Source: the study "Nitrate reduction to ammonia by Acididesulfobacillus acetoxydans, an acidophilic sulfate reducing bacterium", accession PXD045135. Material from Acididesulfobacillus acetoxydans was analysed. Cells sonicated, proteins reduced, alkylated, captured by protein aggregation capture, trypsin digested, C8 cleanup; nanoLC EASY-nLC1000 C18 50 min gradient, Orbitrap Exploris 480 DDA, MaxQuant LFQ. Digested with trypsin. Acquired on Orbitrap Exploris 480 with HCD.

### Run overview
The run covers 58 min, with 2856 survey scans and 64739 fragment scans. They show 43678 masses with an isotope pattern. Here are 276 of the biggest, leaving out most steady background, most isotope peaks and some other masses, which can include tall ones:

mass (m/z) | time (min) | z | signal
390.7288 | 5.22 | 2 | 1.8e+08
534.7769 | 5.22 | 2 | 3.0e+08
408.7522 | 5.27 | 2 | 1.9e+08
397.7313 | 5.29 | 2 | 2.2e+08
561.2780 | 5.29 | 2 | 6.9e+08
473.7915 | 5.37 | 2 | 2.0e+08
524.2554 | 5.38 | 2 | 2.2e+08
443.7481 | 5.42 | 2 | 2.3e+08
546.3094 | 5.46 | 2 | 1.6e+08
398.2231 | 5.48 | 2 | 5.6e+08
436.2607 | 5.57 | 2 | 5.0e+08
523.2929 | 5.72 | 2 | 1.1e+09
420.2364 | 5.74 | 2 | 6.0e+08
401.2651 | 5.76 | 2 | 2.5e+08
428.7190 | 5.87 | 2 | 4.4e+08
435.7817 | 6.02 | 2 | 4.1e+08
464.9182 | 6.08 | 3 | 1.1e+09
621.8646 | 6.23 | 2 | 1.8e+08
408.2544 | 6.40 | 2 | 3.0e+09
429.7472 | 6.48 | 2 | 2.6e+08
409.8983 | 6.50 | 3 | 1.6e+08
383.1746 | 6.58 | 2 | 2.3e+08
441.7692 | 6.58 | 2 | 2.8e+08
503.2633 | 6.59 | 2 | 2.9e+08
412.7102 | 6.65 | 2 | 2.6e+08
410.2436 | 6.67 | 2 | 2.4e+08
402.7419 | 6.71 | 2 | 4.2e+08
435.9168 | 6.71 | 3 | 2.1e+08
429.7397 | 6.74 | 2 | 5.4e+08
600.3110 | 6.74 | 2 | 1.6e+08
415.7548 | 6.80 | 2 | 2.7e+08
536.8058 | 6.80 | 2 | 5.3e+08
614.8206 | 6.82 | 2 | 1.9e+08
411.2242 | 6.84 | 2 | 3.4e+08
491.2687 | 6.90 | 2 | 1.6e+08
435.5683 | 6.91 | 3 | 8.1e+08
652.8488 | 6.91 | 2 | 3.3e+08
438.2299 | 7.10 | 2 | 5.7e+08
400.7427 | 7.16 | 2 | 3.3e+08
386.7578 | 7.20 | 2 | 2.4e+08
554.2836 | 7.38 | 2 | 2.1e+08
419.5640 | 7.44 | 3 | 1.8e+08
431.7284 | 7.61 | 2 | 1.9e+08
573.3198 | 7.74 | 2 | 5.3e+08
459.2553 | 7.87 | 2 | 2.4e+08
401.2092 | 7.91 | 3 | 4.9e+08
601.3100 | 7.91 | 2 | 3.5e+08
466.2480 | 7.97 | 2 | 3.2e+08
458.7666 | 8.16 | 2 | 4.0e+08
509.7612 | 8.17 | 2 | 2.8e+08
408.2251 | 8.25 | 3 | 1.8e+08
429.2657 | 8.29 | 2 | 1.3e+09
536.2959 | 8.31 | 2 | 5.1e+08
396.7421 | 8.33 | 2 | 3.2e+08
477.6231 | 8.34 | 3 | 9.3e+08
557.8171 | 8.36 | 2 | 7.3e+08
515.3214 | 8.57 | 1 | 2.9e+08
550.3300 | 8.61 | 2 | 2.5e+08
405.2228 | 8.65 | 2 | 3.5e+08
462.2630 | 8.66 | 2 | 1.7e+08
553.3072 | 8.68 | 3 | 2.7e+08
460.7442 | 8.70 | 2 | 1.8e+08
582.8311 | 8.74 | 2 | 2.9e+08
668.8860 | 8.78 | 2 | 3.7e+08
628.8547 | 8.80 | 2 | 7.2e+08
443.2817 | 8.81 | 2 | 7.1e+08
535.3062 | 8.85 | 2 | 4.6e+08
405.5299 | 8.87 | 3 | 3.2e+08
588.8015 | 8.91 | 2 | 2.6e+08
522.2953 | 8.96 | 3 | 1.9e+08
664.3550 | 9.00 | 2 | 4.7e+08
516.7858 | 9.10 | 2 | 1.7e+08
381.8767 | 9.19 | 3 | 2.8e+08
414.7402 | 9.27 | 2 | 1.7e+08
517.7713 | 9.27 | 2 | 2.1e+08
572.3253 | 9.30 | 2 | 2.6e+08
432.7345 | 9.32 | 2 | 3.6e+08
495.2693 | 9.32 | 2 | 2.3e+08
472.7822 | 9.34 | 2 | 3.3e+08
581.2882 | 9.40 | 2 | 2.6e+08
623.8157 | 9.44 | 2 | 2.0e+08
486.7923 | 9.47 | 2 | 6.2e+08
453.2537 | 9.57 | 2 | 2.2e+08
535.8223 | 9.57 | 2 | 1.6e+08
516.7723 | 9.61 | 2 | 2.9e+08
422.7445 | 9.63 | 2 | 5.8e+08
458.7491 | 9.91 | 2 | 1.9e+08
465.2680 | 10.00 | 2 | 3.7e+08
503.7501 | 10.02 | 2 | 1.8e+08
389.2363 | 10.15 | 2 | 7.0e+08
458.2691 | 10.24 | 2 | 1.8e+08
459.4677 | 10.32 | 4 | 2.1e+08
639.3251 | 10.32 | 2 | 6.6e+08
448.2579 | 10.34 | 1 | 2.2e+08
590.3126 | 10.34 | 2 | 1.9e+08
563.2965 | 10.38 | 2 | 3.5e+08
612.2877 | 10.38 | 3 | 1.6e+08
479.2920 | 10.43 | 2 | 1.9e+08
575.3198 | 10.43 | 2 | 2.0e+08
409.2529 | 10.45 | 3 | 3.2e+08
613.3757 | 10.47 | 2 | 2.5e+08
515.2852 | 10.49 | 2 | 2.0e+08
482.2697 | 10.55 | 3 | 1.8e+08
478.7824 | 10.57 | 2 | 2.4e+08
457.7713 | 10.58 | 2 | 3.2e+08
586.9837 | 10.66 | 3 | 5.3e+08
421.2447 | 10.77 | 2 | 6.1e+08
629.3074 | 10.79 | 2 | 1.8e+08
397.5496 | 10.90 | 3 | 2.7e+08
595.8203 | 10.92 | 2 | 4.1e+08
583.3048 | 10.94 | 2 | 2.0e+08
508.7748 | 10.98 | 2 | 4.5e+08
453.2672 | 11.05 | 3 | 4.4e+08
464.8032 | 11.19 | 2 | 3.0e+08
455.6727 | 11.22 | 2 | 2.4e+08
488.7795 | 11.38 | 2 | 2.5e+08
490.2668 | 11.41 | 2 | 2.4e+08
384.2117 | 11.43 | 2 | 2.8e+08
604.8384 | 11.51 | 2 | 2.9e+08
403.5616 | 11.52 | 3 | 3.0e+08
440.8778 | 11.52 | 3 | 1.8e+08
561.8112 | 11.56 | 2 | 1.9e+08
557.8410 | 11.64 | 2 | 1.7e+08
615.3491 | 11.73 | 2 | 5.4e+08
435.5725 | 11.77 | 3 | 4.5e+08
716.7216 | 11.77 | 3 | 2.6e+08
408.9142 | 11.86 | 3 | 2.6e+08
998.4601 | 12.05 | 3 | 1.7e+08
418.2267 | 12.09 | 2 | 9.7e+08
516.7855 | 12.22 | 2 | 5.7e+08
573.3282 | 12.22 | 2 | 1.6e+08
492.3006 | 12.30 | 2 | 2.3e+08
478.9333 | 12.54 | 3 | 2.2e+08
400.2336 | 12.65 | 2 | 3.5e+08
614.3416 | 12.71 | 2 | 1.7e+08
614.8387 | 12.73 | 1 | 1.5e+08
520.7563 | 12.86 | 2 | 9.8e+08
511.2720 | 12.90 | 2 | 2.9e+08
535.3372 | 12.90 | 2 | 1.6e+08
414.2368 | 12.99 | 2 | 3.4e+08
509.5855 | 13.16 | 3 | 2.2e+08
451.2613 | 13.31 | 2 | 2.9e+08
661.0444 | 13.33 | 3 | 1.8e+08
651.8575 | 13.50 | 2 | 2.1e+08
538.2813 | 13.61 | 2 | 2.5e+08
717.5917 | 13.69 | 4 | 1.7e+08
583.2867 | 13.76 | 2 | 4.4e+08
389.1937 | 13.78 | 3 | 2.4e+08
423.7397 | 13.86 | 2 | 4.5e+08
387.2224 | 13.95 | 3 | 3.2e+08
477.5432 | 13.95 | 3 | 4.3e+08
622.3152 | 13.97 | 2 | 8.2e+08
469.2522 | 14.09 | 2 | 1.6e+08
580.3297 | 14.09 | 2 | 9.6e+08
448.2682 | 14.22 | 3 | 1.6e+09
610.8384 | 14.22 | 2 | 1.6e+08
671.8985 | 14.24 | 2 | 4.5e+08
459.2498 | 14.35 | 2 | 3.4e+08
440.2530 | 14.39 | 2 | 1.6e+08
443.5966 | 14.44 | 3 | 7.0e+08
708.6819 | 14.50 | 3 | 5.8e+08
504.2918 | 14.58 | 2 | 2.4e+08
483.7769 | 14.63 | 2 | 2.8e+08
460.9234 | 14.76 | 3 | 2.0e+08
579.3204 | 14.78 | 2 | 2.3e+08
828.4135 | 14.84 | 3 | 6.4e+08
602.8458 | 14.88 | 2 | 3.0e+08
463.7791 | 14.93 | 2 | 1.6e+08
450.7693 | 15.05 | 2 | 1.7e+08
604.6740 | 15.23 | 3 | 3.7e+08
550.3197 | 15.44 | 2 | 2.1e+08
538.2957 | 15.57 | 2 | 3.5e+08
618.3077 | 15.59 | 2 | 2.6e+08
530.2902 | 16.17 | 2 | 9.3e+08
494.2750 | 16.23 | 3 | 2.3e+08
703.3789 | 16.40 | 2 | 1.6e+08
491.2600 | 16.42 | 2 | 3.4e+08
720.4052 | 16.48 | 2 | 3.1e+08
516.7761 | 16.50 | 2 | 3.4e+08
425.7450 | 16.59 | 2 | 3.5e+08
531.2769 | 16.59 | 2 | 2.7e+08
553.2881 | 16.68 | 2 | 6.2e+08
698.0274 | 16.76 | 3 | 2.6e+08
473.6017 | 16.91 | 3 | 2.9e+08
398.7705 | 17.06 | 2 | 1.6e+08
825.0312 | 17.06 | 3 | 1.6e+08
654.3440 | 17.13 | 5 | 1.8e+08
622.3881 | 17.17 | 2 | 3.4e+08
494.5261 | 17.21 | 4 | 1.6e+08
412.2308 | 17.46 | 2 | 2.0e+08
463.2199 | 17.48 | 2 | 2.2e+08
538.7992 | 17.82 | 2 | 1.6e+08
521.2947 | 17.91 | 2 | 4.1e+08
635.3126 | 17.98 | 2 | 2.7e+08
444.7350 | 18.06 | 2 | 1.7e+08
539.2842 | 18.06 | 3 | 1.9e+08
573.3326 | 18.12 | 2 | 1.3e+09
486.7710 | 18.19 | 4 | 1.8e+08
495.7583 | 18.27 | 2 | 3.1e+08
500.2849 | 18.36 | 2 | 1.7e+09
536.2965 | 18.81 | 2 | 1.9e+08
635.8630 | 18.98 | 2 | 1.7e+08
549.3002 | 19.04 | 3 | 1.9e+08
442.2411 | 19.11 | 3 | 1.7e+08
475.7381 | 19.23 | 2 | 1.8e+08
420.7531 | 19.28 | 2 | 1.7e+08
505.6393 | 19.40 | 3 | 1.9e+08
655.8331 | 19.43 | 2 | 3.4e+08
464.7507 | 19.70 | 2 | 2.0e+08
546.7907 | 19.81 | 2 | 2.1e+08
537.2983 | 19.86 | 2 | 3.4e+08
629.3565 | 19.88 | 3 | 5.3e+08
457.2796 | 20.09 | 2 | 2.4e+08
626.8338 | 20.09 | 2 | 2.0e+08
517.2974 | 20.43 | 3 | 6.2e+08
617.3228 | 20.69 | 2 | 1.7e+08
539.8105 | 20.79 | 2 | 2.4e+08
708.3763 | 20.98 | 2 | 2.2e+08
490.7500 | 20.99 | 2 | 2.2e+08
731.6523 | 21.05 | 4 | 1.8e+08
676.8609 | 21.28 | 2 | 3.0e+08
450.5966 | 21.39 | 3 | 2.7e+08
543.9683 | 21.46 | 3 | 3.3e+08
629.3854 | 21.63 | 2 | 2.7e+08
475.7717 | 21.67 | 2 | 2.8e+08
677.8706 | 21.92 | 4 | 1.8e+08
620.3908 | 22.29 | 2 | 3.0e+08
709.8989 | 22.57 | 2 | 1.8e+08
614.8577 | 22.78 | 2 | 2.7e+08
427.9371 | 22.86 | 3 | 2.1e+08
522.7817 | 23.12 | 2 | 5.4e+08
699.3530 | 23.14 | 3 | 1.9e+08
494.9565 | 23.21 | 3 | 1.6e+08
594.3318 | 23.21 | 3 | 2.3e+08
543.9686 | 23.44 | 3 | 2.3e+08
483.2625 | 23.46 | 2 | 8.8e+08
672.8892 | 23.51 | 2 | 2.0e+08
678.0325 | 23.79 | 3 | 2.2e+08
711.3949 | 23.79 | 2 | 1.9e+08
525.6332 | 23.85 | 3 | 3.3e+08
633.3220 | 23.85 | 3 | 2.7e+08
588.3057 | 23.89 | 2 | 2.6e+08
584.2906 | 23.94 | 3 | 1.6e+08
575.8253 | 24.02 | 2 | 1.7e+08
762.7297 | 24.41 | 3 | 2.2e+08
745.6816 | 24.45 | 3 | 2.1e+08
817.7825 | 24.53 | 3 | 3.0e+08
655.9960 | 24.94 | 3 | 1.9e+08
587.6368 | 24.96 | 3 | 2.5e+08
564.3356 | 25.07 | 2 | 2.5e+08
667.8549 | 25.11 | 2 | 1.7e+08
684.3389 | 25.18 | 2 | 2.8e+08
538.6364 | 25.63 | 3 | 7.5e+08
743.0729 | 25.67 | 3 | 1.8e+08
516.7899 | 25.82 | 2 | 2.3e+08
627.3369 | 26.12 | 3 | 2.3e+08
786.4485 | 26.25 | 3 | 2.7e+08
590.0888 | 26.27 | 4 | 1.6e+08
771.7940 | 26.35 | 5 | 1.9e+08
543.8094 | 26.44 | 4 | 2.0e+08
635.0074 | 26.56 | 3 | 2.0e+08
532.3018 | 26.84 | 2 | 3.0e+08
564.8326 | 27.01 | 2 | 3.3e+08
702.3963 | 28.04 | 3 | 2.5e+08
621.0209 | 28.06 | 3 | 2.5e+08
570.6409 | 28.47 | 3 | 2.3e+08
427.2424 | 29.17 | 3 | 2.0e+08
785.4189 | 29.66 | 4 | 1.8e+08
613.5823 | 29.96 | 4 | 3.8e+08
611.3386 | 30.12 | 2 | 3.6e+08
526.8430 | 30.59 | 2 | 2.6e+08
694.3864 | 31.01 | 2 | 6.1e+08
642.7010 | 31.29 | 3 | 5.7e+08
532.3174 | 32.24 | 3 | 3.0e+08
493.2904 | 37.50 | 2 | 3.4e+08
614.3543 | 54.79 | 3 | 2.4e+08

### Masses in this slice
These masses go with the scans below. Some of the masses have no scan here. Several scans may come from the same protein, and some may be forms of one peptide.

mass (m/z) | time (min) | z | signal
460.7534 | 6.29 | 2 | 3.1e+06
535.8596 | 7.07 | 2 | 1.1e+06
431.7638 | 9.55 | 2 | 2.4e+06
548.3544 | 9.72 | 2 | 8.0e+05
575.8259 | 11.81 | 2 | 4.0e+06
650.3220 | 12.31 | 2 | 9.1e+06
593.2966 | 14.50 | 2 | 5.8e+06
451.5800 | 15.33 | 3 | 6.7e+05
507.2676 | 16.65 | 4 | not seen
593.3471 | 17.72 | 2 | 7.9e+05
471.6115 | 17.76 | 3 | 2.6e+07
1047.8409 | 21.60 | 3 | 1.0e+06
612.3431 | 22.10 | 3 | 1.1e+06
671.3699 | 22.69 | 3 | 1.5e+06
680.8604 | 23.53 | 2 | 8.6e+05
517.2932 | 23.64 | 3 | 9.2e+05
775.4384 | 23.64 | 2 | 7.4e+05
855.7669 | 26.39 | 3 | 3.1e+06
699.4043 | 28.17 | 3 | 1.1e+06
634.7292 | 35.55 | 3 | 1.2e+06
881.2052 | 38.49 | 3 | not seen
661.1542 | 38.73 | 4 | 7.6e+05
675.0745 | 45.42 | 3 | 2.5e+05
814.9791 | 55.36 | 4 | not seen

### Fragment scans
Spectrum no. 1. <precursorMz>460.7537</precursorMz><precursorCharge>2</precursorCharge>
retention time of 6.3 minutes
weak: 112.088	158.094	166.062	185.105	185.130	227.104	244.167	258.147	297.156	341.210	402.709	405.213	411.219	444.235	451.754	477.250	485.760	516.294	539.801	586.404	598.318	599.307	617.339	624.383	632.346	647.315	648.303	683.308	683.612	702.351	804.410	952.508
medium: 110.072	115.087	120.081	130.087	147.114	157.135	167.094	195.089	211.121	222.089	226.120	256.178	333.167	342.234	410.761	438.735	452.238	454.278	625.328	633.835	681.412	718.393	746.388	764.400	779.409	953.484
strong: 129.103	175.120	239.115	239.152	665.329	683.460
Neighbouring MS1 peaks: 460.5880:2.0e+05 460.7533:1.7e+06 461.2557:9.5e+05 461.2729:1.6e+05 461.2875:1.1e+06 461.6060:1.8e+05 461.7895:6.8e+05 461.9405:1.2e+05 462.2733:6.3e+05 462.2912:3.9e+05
Marked peaks: 175.120 = y1+ +R, 405.213 = y3+ +TE, 665.329 = y5+ +PY, 333.167 = y5++, 411.219 = y6++ +R, 256.178 = b2+ +VR, 516.294 = b4+ +PY, 617.339 = b5+ +T, 746.388 = b6+ +E, 158.094 = y1-NH3+, 647.315 = y5-H2O+, 648.303 = y5-NH3+, 804.410 = y6-NH3+, 402.709 = y6-NH3++, 239.152 = b2-NH3+, 718.393 = a6+, 452.238 = precursor-NH3++, 112.088 = immonium R-NH3
Interpretation: VRPYTER (95%)

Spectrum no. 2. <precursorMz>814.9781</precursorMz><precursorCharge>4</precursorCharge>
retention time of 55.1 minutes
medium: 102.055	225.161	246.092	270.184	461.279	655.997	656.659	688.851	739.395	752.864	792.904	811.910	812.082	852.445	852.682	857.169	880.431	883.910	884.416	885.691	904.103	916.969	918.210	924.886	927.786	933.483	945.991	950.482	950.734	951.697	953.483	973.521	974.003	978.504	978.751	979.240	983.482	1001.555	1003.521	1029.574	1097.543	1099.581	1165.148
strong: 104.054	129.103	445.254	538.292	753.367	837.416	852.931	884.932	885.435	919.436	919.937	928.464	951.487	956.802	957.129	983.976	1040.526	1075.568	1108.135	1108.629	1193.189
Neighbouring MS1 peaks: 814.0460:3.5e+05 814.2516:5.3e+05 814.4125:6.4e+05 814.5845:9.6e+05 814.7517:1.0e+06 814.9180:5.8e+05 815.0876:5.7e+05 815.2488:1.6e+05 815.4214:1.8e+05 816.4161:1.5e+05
Marked peaks: 461.279 = y4+, 1108.135 = y21++, 1193.189 = y23++ +GL, 270.184 = b3+ +IGV, 129.103 = y1-H2O+, 102.055 = immonium E, 1108.629 = y21++ isotope
Interpretation: IGVIGLGYVGLPLAVEKGKVGFPVIGFDINSK (55%)

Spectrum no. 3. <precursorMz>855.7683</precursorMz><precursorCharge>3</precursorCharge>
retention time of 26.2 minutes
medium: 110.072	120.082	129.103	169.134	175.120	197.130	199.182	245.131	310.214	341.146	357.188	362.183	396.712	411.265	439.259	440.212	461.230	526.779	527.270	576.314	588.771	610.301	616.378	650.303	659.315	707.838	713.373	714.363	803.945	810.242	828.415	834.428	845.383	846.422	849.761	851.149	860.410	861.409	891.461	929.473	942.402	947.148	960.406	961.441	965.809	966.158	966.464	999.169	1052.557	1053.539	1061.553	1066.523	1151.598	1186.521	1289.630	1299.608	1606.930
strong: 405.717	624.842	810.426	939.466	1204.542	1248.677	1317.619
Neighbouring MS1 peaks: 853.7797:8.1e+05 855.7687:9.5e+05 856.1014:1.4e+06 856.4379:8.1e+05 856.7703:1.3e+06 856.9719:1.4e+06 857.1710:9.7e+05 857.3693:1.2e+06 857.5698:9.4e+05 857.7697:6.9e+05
Marked peaks: 175.120 = y1+ +R, 576.314 = y6+, 713.373 = y7+ +H, 357.188 = y7++, 810.426 = y8+ +P, 405.717 = y8++, 939.466 = y9+ +E, 1052.557 = y10+ +I, 526.779 = y10++, 1248.677 = y12+ +PV, 624.842 = y12++, 845.383 = b8+, 960.406 = b9+ +D, 1204.542 = b11+ +PF, 1317.619 = b12+ +I, 659.315 = b12++, 707.838 = b13++ +P, 396.712 = y8-H2O++, 461.230 = y9-H2O++, 341.146 = b4-H2O+, 440.212 = b5-H2O+, 942.402 = b9-H2O+, 1186.521 = b11-H2O+, 1299.608 = b12-H2O+, 650.303 = b12-H2O++, 1289.630 = a12+, 849.761 = precursor-H2O+++, 169.134 = internal-PV-CO, 197.130 = internal-PV, 245.131 = internal-PF, 310.214 = internal-IPV, 439.259 = internal-PVIE, 110.072 = immonium H, 120.082 = immonium F
Interpretation: EGATVSYHDPFIPVIEPHGGSTVR (99%)

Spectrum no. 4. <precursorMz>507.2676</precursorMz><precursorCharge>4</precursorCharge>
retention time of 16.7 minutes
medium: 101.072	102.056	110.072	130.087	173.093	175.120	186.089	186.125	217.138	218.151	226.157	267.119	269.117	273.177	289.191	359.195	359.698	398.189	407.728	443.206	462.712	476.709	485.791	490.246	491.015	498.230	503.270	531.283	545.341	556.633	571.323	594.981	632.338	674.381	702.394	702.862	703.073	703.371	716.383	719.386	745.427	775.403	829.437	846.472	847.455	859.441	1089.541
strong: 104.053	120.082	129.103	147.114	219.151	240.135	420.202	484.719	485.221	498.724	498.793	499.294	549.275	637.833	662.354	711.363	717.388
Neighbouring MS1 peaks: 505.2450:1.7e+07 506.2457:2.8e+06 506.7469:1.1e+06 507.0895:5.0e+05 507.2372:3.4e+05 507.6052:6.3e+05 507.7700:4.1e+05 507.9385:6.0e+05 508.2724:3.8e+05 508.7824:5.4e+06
Marked peaks: 147.114 = y1+ +K, 545.341 = y4+ +IRE, 273.177 = y4++, 674.381 = y5+ +E, 745.427 = y6+ +A, 846.472 = y7+ +T, 556.633 = y14+++, 632.338 = y16+++ +LN, 129.103 = y1-H2O+, 130.087 = y1-NH3+, 829.437 = y7-NH3+, 217.138 = a2+, 101.072 = immonium Q, 102.056 = immonium E, 104.053 = immonium M, 110.072 = immonium H
Interpretation: MLNHEEKAQVTAEIREK (90%)
Another precursor seems to contribute: VFGKGNAGQIMEAAK, charge 3, m/z 507.61; its peaks: 218.151 = y2+, 289.191 = y3+, 549.275 = y5+, 662.354 = y6+, 1089.541 = y11+

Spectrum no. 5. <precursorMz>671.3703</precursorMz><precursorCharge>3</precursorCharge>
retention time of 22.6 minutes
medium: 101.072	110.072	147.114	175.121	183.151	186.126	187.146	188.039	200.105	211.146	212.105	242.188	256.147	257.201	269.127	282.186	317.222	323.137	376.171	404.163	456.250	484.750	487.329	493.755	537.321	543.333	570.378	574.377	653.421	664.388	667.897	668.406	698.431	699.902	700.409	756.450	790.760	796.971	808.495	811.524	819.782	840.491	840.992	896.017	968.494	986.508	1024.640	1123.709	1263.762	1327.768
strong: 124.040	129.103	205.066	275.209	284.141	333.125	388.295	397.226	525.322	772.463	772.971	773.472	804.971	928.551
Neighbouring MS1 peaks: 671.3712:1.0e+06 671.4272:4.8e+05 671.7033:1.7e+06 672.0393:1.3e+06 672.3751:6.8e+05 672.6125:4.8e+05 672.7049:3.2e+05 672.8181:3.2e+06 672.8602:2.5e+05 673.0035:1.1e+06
Marked peaks: 147.114 = y1+ +K, 570.378 = y5+, 698.431 = y6+ +Q, 811.524 = y7+ +L, 1024.640 = y9+ +NV, 1123.709 = y10+ +V, 1327.768 = y12+ +GM[+15.9949], 664.388 = y12++, 699.902 = y13++ +A, 756.450 = y14++ +L, 804.971 = y15++ +P, 840.491 = y16++ +A, 205.066 = b2+ +GM[+15.9949], 333.125 = b3+ +Q, 404.163 = b4+ +A, 129.103 = y1-H2O+, 1263.762 = y12-CH4SO+, 772.971 = y15-CH4SO++, 808.495 = y16-CH4SO++, 896.017 = y17-NH3++, 269.127 = b3-CH4SO+, 376.171 = a4+, 282.186 = internal-APL, 101.072 = immonium Q, 700.409 = y13++ isotope, 773.472 = y15-CH4SO++ isotope, 840.992 = y16++ isotope
Interpretation: GM[+15.9949]QAPLAGM[+15.9949]VNVLQGPIRK (99%)
Another precursor seems to contribute: GKTQENVQTVGVGDIAVVAK, charge 3, m/z 671.71; its peaks: 186.126 = b2+, 317.222 = y3+, 487.329 = y5+, 772.463 = y8+, 928.551 = y10+

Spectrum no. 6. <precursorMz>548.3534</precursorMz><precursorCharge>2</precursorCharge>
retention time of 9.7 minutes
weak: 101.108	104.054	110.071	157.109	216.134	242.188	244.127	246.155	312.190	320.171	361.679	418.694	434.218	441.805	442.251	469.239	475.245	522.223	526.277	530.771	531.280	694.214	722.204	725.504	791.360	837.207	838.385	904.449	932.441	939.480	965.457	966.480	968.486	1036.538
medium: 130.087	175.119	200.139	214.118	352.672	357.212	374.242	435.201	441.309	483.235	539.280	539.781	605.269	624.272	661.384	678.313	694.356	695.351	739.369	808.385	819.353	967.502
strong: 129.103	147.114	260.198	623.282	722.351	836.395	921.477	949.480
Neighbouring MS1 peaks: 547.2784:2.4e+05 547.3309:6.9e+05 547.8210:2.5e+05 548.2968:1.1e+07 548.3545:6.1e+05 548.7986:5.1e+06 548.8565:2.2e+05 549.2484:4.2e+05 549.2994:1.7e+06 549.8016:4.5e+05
Marked peaks: no ion series assigned
Interpretation: unknown
Several fragments fit a peptide of similar m/z: RYDSTVNLK, charge 2, m/z 548.30; its peaks: 147.114 = y1+, 260.198 = y2+, 320.171 = b2+, 374.242 = y3+, 435.201 = b3+, 623.282 = b5+, 661.384 = y6+, 722.351 = b6+, 836.395 = b7+, 939.480 = y8+, 949.480 = b8+

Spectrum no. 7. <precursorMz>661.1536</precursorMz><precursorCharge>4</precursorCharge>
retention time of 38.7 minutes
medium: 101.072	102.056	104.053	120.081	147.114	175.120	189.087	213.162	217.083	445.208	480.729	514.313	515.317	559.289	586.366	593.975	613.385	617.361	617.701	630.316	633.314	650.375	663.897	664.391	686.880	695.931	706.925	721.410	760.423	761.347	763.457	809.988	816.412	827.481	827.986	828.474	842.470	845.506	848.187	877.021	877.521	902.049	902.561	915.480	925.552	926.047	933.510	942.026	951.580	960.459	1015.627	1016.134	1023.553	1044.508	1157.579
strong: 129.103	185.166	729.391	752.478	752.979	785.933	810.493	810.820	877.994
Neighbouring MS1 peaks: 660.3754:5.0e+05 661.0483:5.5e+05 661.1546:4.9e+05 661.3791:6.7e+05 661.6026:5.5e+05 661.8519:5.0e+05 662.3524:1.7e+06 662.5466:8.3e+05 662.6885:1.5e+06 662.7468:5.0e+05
Marked peaks: 175.120 = y1+ +R, 586.366 = y5+, 695.931 = y12++, 752.478 = y13++ +L, 809.988 = y14++ +D, 845.506 = y15++ +A, 902.049 = y16++ +L, 951.580 = y17++ +V, 1015.627 = y18++ +K, 810.493 = y23+++, 848.187 = y24+++ +I, 213.162 = b2+ +VI, 617.361 = b13-H2O++, 185.166 = a2+, 101.072 = immonium Q, 102.056 = immonium E, 752.979 = y13++ isotope, 1016.134 = y18++ isotope
Interpretation: VIGADGVKVLADLPPREVLLAQVLR (90%)

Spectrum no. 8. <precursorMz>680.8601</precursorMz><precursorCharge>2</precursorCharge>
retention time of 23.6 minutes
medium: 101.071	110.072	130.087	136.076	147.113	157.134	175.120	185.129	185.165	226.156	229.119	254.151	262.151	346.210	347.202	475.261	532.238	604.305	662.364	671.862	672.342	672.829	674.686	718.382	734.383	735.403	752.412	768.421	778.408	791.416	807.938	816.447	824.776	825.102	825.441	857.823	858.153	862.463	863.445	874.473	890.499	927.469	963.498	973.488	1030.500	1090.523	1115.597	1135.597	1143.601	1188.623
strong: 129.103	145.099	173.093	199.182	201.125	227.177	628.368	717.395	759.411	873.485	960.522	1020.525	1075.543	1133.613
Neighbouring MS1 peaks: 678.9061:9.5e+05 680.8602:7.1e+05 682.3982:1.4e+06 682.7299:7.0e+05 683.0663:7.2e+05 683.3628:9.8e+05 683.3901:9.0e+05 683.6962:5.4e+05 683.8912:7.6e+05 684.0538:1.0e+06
Marked peaks: 175.120 = y1+ +R, 262.151 = y2+ +S, 475.261 = y4+ +NV, 604.305 = y5+ +E, 717.395 = y6+ +L, 816.447 = y7+ +V, 873.485 = y8+ +G, 960.522 = y9+ +S, 1075.543 = y10+ +D, 1188.623 = y11+ +L, 173.093 = b2+ +TA, 145.099 = a2+, 671.862 = precursor-H2O++, 672.342 = precursor-NH3++
Interpretation: TALDSGVLENVSR (99%)

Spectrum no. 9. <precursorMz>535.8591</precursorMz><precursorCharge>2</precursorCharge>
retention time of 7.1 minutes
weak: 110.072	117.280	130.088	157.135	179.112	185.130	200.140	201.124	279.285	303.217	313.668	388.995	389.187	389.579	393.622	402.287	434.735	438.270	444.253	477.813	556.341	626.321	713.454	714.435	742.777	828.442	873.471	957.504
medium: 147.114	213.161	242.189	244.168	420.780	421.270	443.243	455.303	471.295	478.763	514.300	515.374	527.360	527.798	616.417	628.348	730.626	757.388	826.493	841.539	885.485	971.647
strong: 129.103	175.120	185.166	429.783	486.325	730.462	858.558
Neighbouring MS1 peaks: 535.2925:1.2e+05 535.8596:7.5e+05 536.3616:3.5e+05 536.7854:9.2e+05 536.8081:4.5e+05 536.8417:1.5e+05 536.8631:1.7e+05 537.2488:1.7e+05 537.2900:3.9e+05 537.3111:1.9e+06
Marked peaks: 175.120 = y1+ +R, 303.217 = y2+ +K, 402.287 = y3+ +V, 515.374 = y4+ +L, 616.417 = y5+ +T, 730.462 = y6+ +N, 858.558 = y7+ +K, 429.783 = y7++, 971.647 = y8+ +L, 486.325 = y8++, 213.161 = b2+ +VL, 455.303 = b4+ +KN, 556.341 = b5+ +T, 841.539 = y7-NH3+, 420.780 = y7-H2O++, 421.270 = y7-NH3++, 477.813 = y8-NH3++, 438.270 = b4-NH3+, 185.166 = a2+, 242.189 = internal-LK
Interpretation: VLKNTLVKR (99%)
Another precursor seems to contribute: IAKENPELR, charge 2, m/z 535.31; its peaks: 185.130 = b2+, 514.300 = y4+, 628.348 = y5+, 757.388 = y6+, 885.485 = y7+

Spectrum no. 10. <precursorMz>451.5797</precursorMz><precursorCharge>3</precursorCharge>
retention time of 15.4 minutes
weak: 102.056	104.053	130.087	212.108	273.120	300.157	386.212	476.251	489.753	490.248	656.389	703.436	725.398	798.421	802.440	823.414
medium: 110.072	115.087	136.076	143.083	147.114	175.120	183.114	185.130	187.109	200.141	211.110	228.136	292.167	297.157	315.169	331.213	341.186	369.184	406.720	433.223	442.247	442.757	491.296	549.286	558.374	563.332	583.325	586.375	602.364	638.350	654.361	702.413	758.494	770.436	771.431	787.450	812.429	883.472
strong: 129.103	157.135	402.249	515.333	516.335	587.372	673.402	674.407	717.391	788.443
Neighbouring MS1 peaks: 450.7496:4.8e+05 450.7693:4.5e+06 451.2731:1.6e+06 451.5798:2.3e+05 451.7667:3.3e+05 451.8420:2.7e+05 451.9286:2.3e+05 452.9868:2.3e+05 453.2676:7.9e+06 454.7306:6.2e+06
Marked peaks: 175.120 = y1+ +R, 491.296 = y4+ +STK, 654.361 = y5+ +Y, 725.398 = y6+ +A, 812.429 = y7+ +S, 406.720 = y7++, 883.472 = y8+ +A, 549.286 = y10++ +DV, 143.083 = b2+ +AA, 115.087 = a2+, 136.076 = immonium Y
Interpretation: AALDVASAYSTKR (90%)
Another precursor seems to contribute: LADSLAGVR, charge 2, m/z 451.26; its peaks: 185.130 = b2+, 300.157 = b3+, 331.213 = y3+, 402.249 = y4+, 515.333 = y5+, 602.364 = y6+, 717.391 = y7+

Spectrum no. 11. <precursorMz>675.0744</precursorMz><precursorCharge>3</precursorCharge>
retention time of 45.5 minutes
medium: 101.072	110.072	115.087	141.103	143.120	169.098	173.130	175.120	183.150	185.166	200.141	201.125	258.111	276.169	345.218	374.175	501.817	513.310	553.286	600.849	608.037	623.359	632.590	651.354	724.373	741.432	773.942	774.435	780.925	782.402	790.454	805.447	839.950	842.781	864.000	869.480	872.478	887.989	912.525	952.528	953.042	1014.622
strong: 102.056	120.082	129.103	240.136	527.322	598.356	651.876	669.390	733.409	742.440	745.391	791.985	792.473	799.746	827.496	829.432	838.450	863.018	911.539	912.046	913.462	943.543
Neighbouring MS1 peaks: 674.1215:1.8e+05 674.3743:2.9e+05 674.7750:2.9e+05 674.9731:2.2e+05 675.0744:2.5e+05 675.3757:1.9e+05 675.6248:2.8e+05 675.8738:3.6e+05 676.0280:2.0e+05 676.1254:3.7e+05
Marked peaks: no ion series assigned
Interpretation: no reliable match

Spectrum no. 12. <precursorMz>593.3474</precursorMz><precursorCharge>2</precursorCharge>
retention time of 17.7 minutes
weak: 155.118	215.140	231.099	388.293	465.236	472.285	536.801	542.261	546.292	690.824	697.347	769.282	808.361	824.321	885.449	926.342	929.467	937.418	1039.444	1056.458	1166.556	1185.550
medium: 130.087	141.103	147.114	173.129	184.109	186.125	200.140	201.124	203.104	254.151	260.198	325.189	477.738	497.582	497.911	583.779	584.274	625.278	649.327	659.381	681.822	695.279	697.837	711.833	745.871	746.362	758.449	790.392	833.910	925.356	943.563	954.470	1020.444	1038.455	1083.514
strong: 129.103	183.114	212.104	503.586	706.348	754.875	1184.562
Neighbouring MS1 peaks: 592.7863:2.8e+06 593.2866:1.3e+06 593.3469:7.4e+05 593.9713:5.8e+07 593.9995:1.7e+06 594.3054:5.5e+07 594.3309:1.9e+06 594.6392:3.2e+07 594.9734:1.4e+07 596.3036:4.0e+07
Marked peaks: 147.114 = y1+ +K, 546.292 = y6+, 659.381 = y7+ +I, 758.449 = y8+ +V, 943.563 = y10+ +GK, 472.285 = y10++, 536.801 = y11++ +E, 129.103 = y1-H2O+, 130.087 = y1-NH3+, 215.140 = a2+
Interpretation: LEGKVIGADGVK (85%)

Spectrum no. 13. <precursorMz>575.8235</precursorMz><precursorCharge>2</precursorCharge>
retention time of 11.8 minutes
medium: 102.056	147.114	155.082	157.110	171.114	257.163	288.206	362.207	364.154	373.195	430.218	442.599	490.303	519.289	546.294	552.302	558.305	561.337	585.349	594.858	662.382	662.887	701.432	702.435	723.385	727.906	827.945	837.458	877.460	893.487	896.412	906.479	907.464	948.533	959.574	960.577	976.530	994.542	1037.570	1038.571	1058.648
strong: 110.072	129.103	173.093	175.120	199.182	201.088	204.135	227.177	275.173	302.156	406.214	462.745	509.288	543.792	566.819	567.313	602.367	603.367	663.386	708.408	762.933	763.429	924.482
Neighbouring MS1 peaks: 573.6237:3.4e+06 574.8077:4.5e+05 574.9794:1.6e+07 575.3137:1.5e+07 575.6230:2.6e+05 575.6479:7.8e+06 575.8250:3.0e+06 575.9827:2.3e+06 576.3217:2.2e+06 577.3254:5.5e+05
Marked peaks: 147.114 = y1+ +K, 362.207 = y3+ +TN, 490.303 = y4+ +K, 561.337 = y5+ +A, 708.408 = y6+ +F, 837.458 = y7+ +E, 924.482 = y8+ +S, 462.745 = y8++, 1037.570 = y9+ +L, 519.289 = y9++, 227.177 = b2+ +IL, 129.103 = y1-H2O+, 906.479 = y8-H2O+, 907.464 = y8-NH3+, 199.182 = a2+, 566.819 = precursor-H2O++, 567.313 = precursor-NH3++, 364.154 = internal-SEF, 102.056 = immonium E, 1038.571 = y9+ isotope
Interpretation: ILSEFAKTNK (90%)
Another precursor seems to contribute: RTGIYAAGSVR, charge 2, m/z 575.82; its peaks: 175.120 = y1+, 723.385 = y7+, 877.460 = b9+, 893.487 = y9+, 976.530 = b10+, 994.542 = y10+

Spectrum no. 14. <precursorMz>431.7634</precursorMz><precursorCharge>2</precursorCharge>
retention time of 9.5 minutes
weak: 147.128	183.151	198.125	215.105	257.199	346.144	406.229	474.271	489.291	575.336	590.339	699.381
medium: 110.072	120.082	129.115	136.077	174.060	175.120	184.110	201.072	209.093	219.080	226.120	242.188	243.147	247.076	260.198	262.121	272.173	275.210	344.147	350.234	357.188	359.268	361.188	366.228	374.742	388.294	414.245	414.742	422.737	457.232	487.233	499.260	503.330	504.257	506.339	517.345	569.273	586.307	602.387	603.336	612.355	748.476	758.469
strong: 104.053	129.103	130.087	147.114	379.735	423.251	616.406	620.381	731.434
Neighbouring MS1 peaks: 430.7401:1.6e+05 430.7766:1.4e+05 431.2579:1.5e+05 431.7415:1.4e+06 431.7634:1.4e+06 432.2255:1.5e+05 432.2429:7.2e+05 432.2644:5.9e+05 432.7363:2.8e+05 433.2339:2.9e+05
Marked peaks: 147.114 = y1+ +K, 260.198 = y2+ +I, 359.268 = y3+ +V, 506.339 = y4+ +F, 620.381 = y5+ +N, 748.476 = y6+ +K, 374.742 = y6++, 243.147 = b2+ +NK, 357.188 = b3+ +N, 504.257 = b4+ +F, 129.103 = y1-H2O+, 130.087 = y1-NH3+, 242.188 = y2-H2O+, 366.228 = y6-NH3++, 226.120 = b2-NH3+, 487.233 = b4-NH3+, 586.307 = b5-NH3+, 699.381 = b6-NH3+, 423.251 = precursor-NH3++, 262.121 = internal-NF, 361.188 = internal-NFV, 474.271 = internal-NFVI, 120.082 = immonium F
Interpretation: NKNFVIK (99%)

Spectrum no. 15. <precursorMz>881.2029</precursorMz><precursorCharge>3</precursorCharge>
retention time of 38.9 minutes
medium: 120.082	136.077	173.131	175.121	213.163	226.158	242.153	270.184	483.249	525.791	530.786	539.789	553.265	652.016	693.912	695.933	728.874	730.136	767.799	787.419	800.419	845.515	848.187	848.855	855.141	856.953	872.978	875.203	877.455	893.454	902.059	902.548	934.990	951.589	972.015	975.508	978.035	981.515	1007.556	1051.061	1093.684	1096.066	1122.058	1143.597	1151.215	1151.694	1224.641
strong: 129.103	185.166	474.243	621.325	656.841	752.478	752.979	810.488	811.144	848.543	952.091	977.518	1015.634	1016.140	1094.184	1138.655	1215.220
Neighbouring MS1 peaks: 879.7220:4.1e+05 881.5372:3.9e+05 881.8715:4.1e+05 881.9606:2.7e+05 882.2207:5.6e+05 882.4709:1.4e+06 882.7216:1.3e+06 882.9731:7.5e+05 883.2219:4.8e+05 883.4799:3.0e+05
The same neutral mass as scan 7, in a different charge state and at about the same time. Shared peaks include that scan's y12++, y13++, y15++, y16++, y17++, y18++, y23+++ and y24+++.
Marked peaks: 175.121 = y1+ +R, 695.933 = y12++, 752.478 = y13++ +L, 845.515 = y15++ +AD, 902.059 = y16++ +L, 951.589 = y17++ +V, 1015.634 = y18++ +K, 1093.684 = y20++ +GV, 1151.215 = y21++ +D, 1215.220 = y23++ +GA, 810.488 = y23+++, 848.187 = y24+++ +I, 213.163 = b2+ +VI, 270.184 = b3+ +G, 1138.655 = b12+, 185.166 = a2+, 875.203 = precursor-H2O+++, 242.153 = internal-IGA, 752.979 = y13++ isotope, 952.091 = y17++ isotope, 1016.140 = y18++ isotope, 1094.184 = y20++ isotope
Interpretation: VIGADGVKVLADLPPREVLLAQVLR (90%)

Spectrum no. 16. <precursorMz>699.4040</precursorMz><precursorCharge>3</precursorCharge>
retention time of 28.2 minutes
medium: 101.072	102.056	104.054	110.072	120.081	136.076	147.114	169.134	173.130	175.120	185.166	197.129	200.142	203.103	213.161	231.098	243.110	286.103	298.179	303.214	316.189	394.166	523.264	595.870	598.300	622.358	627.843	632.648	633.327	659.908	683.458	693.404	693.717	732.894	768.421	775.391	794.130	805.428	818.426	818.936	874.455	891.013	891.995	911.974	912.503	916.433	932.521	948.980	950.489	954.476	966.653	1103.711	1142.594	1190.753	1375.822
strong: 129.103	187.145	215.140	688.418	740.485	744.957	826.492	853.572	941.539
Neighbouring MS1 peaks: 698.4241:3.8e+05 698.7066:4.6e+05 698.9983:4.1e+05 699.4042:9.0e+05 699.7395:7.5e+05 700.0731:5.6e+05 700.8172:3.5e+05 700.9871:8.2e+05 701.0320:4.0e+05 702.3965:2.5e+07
Marked peaks: 175.120 = y1+ +R, 683.458 = y6+, 740.485 = y7+ +G, 853.572 = y8+ +L, 966.653 = y9+ +I, 1103.711 = y10+ +H, 1190.753 = y11+ +S, 659.908 = y12++ +Q, 1375.822 = y13+ +G, 688.418 = y13++, 744.957 = y14++ +L, 826.492 = y15++ +Y, 891.013 = y16++ +E, 941.539 = y17++ +T, 215.140 = b2+ +TL, 316.189 = b3+ +T, 197.129 = b2-H2O+, 298.179 = b3-H2O+, 187.145 = a2+, 693.404 = precursor-H2O+++, 203.103 = internal-TE-CO, 231.098 = internal-TE, 394.166 = internal-TEY, 101.072 = immonium Q, 102.056 = immonium E, 110.072 = immonium H, 136.076 = immonium Y
Interpretation: TLTEYLGQSHILGPGKLLR (99%)

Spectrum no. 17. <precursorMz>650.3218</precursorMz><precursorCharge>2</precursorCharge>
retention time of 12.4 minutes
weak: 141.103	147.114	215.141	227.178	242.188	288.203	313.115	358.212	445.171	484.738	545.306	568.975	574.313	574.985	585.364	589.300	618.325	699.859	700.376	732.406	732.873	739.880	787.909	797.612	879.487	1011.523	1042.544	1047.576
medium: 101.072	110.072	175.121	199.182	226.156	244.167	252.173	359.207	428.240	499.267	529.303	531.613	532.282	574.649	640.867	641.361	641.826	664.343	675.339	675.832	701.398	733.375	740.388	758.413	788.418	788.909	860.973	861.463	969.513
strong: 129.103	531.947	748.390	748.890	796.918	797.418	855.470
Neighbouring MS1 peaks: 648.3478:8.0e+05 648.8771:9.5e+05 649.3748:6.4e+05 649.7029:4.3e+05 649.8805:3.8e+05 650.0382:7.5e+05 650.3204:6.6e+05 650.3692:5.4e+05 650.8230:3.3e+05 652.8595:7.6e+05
Marked peaks: 175.121 = y1+ +R, 359.207 = y3+ +PS, 545.306 = y5+ +SV, 701.398 = y7+ +GV, 758.413 = y8+ +G, 855.470 = y9+ +P, 428.240 = y9++, 969.513 = y10+ +N, 445.171 = b4+, 313.115 = b3-H2O+, 101.072 = immonium Q
Interpretation: DSQNPGGVSVPSR (90%)

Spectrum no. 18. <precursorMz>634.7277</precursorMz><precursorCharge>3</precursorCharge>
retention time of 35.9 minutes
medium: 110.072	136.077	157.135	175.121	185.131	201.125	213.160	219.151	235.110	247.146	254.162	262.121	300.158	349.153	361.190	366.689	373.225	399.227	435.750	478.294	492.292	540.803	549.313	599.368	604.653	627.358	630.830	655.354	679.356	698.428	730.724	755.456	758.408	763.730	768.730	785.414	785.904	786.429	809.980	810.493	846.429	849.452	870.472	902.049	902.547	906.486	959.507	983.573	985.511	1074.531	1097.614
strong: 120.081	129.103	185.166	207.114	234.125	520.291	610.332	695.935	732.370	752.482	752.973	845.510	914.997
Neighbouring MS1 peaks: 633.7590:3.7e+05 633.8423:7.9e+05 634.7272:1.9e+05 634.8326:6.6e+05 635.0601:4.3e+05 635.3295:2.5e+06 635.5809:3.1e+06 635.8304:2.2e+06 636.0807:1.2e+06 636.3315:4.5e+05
Compared with scan 7, this peptide measures about 739.42 Da lighter. The peaks in common include that scan's b2+, y1+, y12++, y13++, y14++, y15++ and y16++.
Marked peaks: 175.121 = y1+ +R, 695.935 = y12++, 752.482 = y13++ +L, 809.980 = y14++ +D, 845.510 = y15++ +A, 902.049 = y16++ +L, 213.160 = b2+ +VL, 399.227 = b4+ +AD, 185.166 = a2+, 300.158 = internal-LAD, 902.547 = y16++ isotope
Interpretation: VLADLPPREVLLAQVLR (90%)
Another precursor seems to contribute: SFNFVDPRPYIKDINPDFPTR, charge 4, m/z 635.33; its peaks: 235.110 = b2+, 349.153 = b3+, 373.225 = y3+, 520.291 = y4+, 732.370 = y6+, 959.507 = y8+, 1074.531 = y9+

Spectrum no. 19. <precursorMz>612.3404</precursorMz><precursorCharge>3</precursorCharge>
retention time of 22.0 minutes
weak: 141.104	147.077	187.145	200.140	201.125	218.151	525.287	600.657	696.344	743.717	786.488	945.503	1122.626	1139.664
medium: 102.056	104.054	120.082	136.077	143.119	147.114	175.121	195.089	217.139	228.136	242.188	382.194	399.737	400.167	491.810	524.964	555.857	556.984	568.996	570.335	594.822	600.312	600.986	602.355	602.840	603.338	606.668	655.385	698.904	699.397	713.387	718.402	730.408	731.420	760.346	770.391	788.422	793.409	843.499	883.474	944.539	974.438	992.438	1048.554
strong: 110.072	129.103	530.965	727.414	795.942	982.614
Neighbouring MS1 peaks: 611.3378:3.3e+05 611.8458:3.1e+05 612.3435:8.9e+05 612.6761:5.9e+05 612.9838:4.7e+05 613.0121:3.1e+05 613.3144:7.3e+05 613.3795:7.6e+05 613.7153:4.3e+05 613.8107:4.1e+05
Marked peaks: 175.121 = y1+ +R, 1139.664 = y10+, 570.335 = y10++, 655.385 = y12++ +AV, 698.904 = y13++ +S, 727.414 = y14++ +G, 795.942 = y15++ +H, 530.965 = y15+++, 382.194 = b3+ +MLH, 793.409 = b8+, 1122.626 = y10-NH3+, 718.402 = y14-H2O++, 217.139 = a2+, 606.668 = precursor-NH3+++, 102.056 = immonium E, 104.054 = immonium M, 110.072 = immonium H
Interpretation: MLHGSAVPVEAVLARER (90%)

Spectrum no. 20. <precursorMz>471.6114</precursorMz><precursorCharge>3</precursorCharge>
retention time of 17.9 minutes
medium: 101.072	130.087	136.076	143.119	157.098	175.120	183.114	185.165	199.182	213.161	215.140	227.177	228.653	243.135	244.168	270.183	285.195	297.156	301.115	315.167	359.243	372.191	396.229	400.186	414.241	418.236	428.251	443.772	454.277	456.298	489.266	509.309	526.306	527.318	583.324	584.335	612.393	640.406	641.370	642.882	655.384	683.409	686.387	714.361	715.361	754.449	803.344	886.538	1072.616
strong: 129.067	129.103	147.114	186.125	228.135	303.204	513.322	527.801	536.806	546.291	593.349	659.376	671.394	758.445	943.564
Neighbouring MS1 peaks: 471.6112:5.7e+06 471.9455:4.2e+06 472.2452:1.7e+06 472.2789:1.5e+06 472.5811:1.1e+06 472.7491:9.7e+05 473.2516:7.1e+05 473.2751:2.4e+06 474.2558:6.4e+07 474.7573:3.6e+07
Compared with scan 12, the neutral mass is about 227.13 Da heavier. Recurring here: scan 12's y1+, y6+, y7+, y8+, y10+ and y11++.
Marked peaks: 147.114 = y1+ +K, 303.204 = y3+ +GV, 418.236 = y4+ +D, 489.266 = y5+ +A, 546.291 = y6+ +G, 659.376 = y7+ +I, 758.445 = y8+ +V, 886.538 = y9+ +K, 443.772 = y9++, 943.564 = y10+ +G, 536.806 = y11++ +E, 593.349 = y12++ +L, 642.882 = y13++ +V, 671.394 = y14++ +G, 129.067 = b2+ +AG, 228.135 = b3+ +V, 655.384 = b7+, 754.449 = b8+ +V, 129.103 = y1-H2O+, 130.087 = y1-NH3+, 285.195 = y3-H2O+, 641.370 = y7-H2O+, 527.801 = y11-H2O++, 101.072 = a2+, 157.098 = internal-GV, 185.165 = internal-VL-CO, 186.125 = internal-GK, 213.161 = internal-VL, 215.140 = internal-LE-CO, 243.135 = internal-LE, 270.183 = internal-GVL, 297.156 = internal-EGK-H2O, 301.115 = internal-GADG, 315.167 = internal-EGK, 428.251 = internal-LEGK
Interpretation: AGVLEGKVIGADGVK (99%)

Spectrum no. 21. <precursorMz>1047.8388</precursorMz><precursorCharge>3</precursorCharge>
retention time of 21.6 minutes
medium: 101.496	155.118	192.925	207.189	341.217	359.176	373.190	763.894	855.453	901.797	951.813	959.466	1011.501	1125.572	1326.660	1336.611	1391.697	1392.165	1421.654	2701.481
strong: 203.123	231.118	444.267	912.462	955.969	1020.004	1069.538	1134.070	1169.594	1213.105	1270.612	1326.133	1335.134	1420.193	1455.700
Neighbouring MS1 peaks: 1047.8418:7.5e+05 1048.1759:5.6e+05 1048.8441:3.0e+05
Marked peaks: 763.894 = y15++, 912.462 = y18++ +PAE, 955.969 = y19++ +S, 1020.004 = y20++ +Q, 1069.538 = y21++ +V, 1134.070 = y22++ +E, 1169.594 = y23++ +A, 1213.105 = y24++ +S, 1270.612 = y25++ +D, 1335.134 = y26++ +E, 1391.697 = y27++ +I, 1420.193 = y28++ +G, 1455.700 = y29++ +A, 231.118 = b2+ +VM, 359.176 = b4+ +AG, 1011.501 = y20-NH3++, 1326.133 = y26-H2O++, 203.123 = a2+
Interpretation: VMAGIEDSAEVQSPAEARDSQNPGGVSVPSR with an M+1 precursor (90%)

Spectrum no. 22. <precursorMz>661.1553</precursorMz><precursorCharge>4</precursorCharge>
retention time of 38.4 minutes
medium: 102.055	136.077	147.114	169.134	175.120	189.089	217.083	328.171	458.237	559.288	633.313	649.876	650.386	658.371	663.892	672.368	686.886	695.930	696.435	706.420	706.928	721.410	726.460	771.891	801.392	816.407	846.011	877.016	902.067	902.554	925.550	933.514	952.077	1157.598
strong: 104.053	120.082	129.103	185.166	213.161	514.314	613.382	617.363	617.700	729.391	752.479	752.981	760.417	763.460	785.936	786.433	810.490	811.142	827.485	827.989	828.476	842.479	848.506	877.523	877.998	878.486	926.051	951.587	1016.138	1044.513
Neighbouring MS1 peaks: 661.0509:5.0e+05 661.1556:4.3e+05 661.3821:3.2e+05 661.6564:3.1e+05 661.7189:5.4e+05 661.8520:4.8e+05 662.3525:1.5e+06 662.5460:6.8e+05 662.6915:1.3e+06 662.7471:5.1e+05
The same neutral mass as scan 15, in a different charge state. Recurring here: scan 15's b2+, y1+, y12++, y13++, y17++ and y23+++.
Marked peaks: 175.120 = y1+ +R, 695.930 = y12++, 752.479 = y13++ +L, 951.587 = y17++, 810.490 = y23+++, 213.161 = b2+ +VI, 617.363 = b13-H2O++, 185.166 = a2+, 102.055 = immonium E, 696.435 = y12++ isotope, 752.981 = y13++ isotope
Interpretation: VIGADGVKVLADLPPREVLLAQVLR (60%)

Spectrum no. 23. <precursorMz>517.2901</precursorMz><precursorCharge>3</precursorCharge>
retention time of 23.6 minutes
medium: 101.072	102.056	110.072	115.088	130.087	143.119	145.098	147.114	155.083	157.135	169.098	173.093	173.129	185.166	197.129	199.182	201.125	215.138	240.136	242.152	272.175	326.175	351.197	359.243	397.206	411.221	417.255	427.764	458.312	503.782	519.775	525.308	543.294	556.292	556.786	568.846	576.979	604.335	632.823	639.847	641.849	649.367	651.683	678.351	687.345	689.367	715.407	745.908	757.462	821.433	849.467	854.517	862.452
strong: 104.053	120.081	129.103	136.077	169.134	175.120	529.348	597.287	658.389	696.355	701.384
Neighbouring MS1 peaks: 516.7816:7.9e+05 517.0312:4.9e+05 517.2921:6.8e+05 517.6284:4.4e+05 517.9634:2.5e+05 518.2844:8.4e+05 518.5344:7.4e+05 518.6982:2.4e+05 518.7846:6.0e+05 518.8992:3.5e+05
Compared with scan 19, this peptide measures about 285.15 Da lighter. Shared peaks include scan 19's y1+. Moved by the same mass, divided by the ion's charge: scan 19's y10+ to 854.517 (y8+ here), y10++ to 427.764 (y8++ here).
Marked peaks: 175.120 = y1+ +R, 359.243 = y3+ +LA, 458.312 = y4+ +V, 529.348 = y5+ +A, 658.389 = y6+ +E, 757.462 = y7+ +V, 854.517 = y8+ +P, 427.764 = y8++, 597.287 = b6+, 696.355 = b7+ +V, 397.206 = b8++ +P, 678.351 = b7-H2O+, 326.175 = internal-PVE, 102.056 = immonium E, 104.053 = immonium M, 110.072 = immonium H
Interpretation: MLHGSAVPVEAVLAR (99%)

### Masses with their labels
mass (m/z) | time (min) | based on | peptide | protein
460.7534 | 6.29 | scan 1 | VRPYTER | D-lysine 5,6-aminomutase alpha subunit (A0A8S0W384)
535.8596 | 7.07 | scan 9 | VLKNTLVKR | rplJ
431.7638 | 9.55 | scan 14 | NKNFVIK | rplJ
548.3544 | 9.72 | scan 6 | unassigned | -
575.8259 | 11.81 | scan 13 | ILSEFAKTNK | rplJ
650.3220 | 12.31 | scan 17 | DSQNPGGVSVPSR | D-lysine 5,6-aminomutase alpha subunit (A0A8S0W384)
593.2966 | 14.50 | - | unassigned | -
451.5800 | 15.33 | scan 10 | AALDVASAYSTKR | Acyl-CoA dehydrogenase (A0A8S0W842)
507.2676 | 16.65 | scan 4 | MLNHEEKAQVTAEIREK | rplJ
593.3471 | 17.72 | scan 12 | LEGKVIGADGVK | rplJ
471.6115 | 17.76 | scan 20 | AGVLEGKVIGADGVK | rplJ
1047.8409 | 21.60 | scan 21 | VMAGIEDSAEVQSPAEARDSQNPGGVSVPSR with an M+1 precursor | D-lysine 5,6-aminomutase alpha subunit (A0A8S0W384)
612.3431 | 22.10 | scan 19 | MLHGSAVPVEAVLARER | Alanine-tRNA ligase (A0A8S0Y3H2)
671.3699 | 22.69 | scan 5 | GM[+15.9949]QAPLAGM[+15.9949]VNVLQGPIRK | rplJ
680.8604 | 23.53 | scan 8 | TALDSGVLENVSR | Alanine-tRNA ligase (A0A8S0Y3H2)
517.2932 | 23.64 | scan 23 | MLHGSAVPVEAVLAR | Alanine-tRNA ligase (A0A8S0Y3H2)
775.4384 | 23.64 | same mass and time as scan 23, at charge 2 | MLHGSAVPVEAVLAR | Alanine-tRNA ligase (A0A8S0Y3H2)
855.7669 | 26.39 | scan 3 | EGATVSYHDPFIPVIEPHGGSTVR | UDP-N-acetyl-D-glucosamine 6-dehydrogenase (A0A8S0XUQ6)
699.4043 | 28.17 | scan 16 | TLTEYLGQSHILGPGKLLR | DNA polymerase III, clamp loader complex, gamma/delta/delta subunit, C-terminal (A0A8S0WG33)
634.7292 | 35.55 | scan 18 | VLADLPPREVLLAQVLR | rplJ
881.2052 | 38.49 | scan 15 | VIGADGVKVLADLPPREVLLAQVLR | rplJ
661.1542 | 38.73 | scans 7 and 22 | VIGADGVKVLADLPPREVLLAQVLR | rplJ
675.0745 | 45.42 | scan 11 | unassigned | -
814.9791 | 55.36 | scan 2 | IGVIGLGYVGLPLAVEKGKVGFPVIGFDINSK (uncertain) | UDP-N-acetyl-D-glucosamine 6-dehydrogenase (A0A8S0XUQ6), if the peptide is right

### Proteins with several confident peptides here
- Scans 1, 17 and 21: 3 peptides of D-lysine 5,6-aminomutase alpha subunit (DEACI_2074, A0A8S0W384). These scans cover residues 2-8 and 607-637 of its 886 residues.
- Scans 4, 5, 7, 9, 12, 13, 14, 15, 18 and 20: 9 peptides of Large ribosomal subunit protein uL10 (rplJ, A0A8S0WWA0). These scans cover residues 1-17, 53-61 and 93-158 of its 172 residues. Scan 22 may belong here too.
- Scans 8, 19 and 23: 3 peptides of Alanine-tRNA ligase (DEACI_2567, A0A8S0Y3H2). These scans cover residues 423-439 and 642-654 of its 859 residues.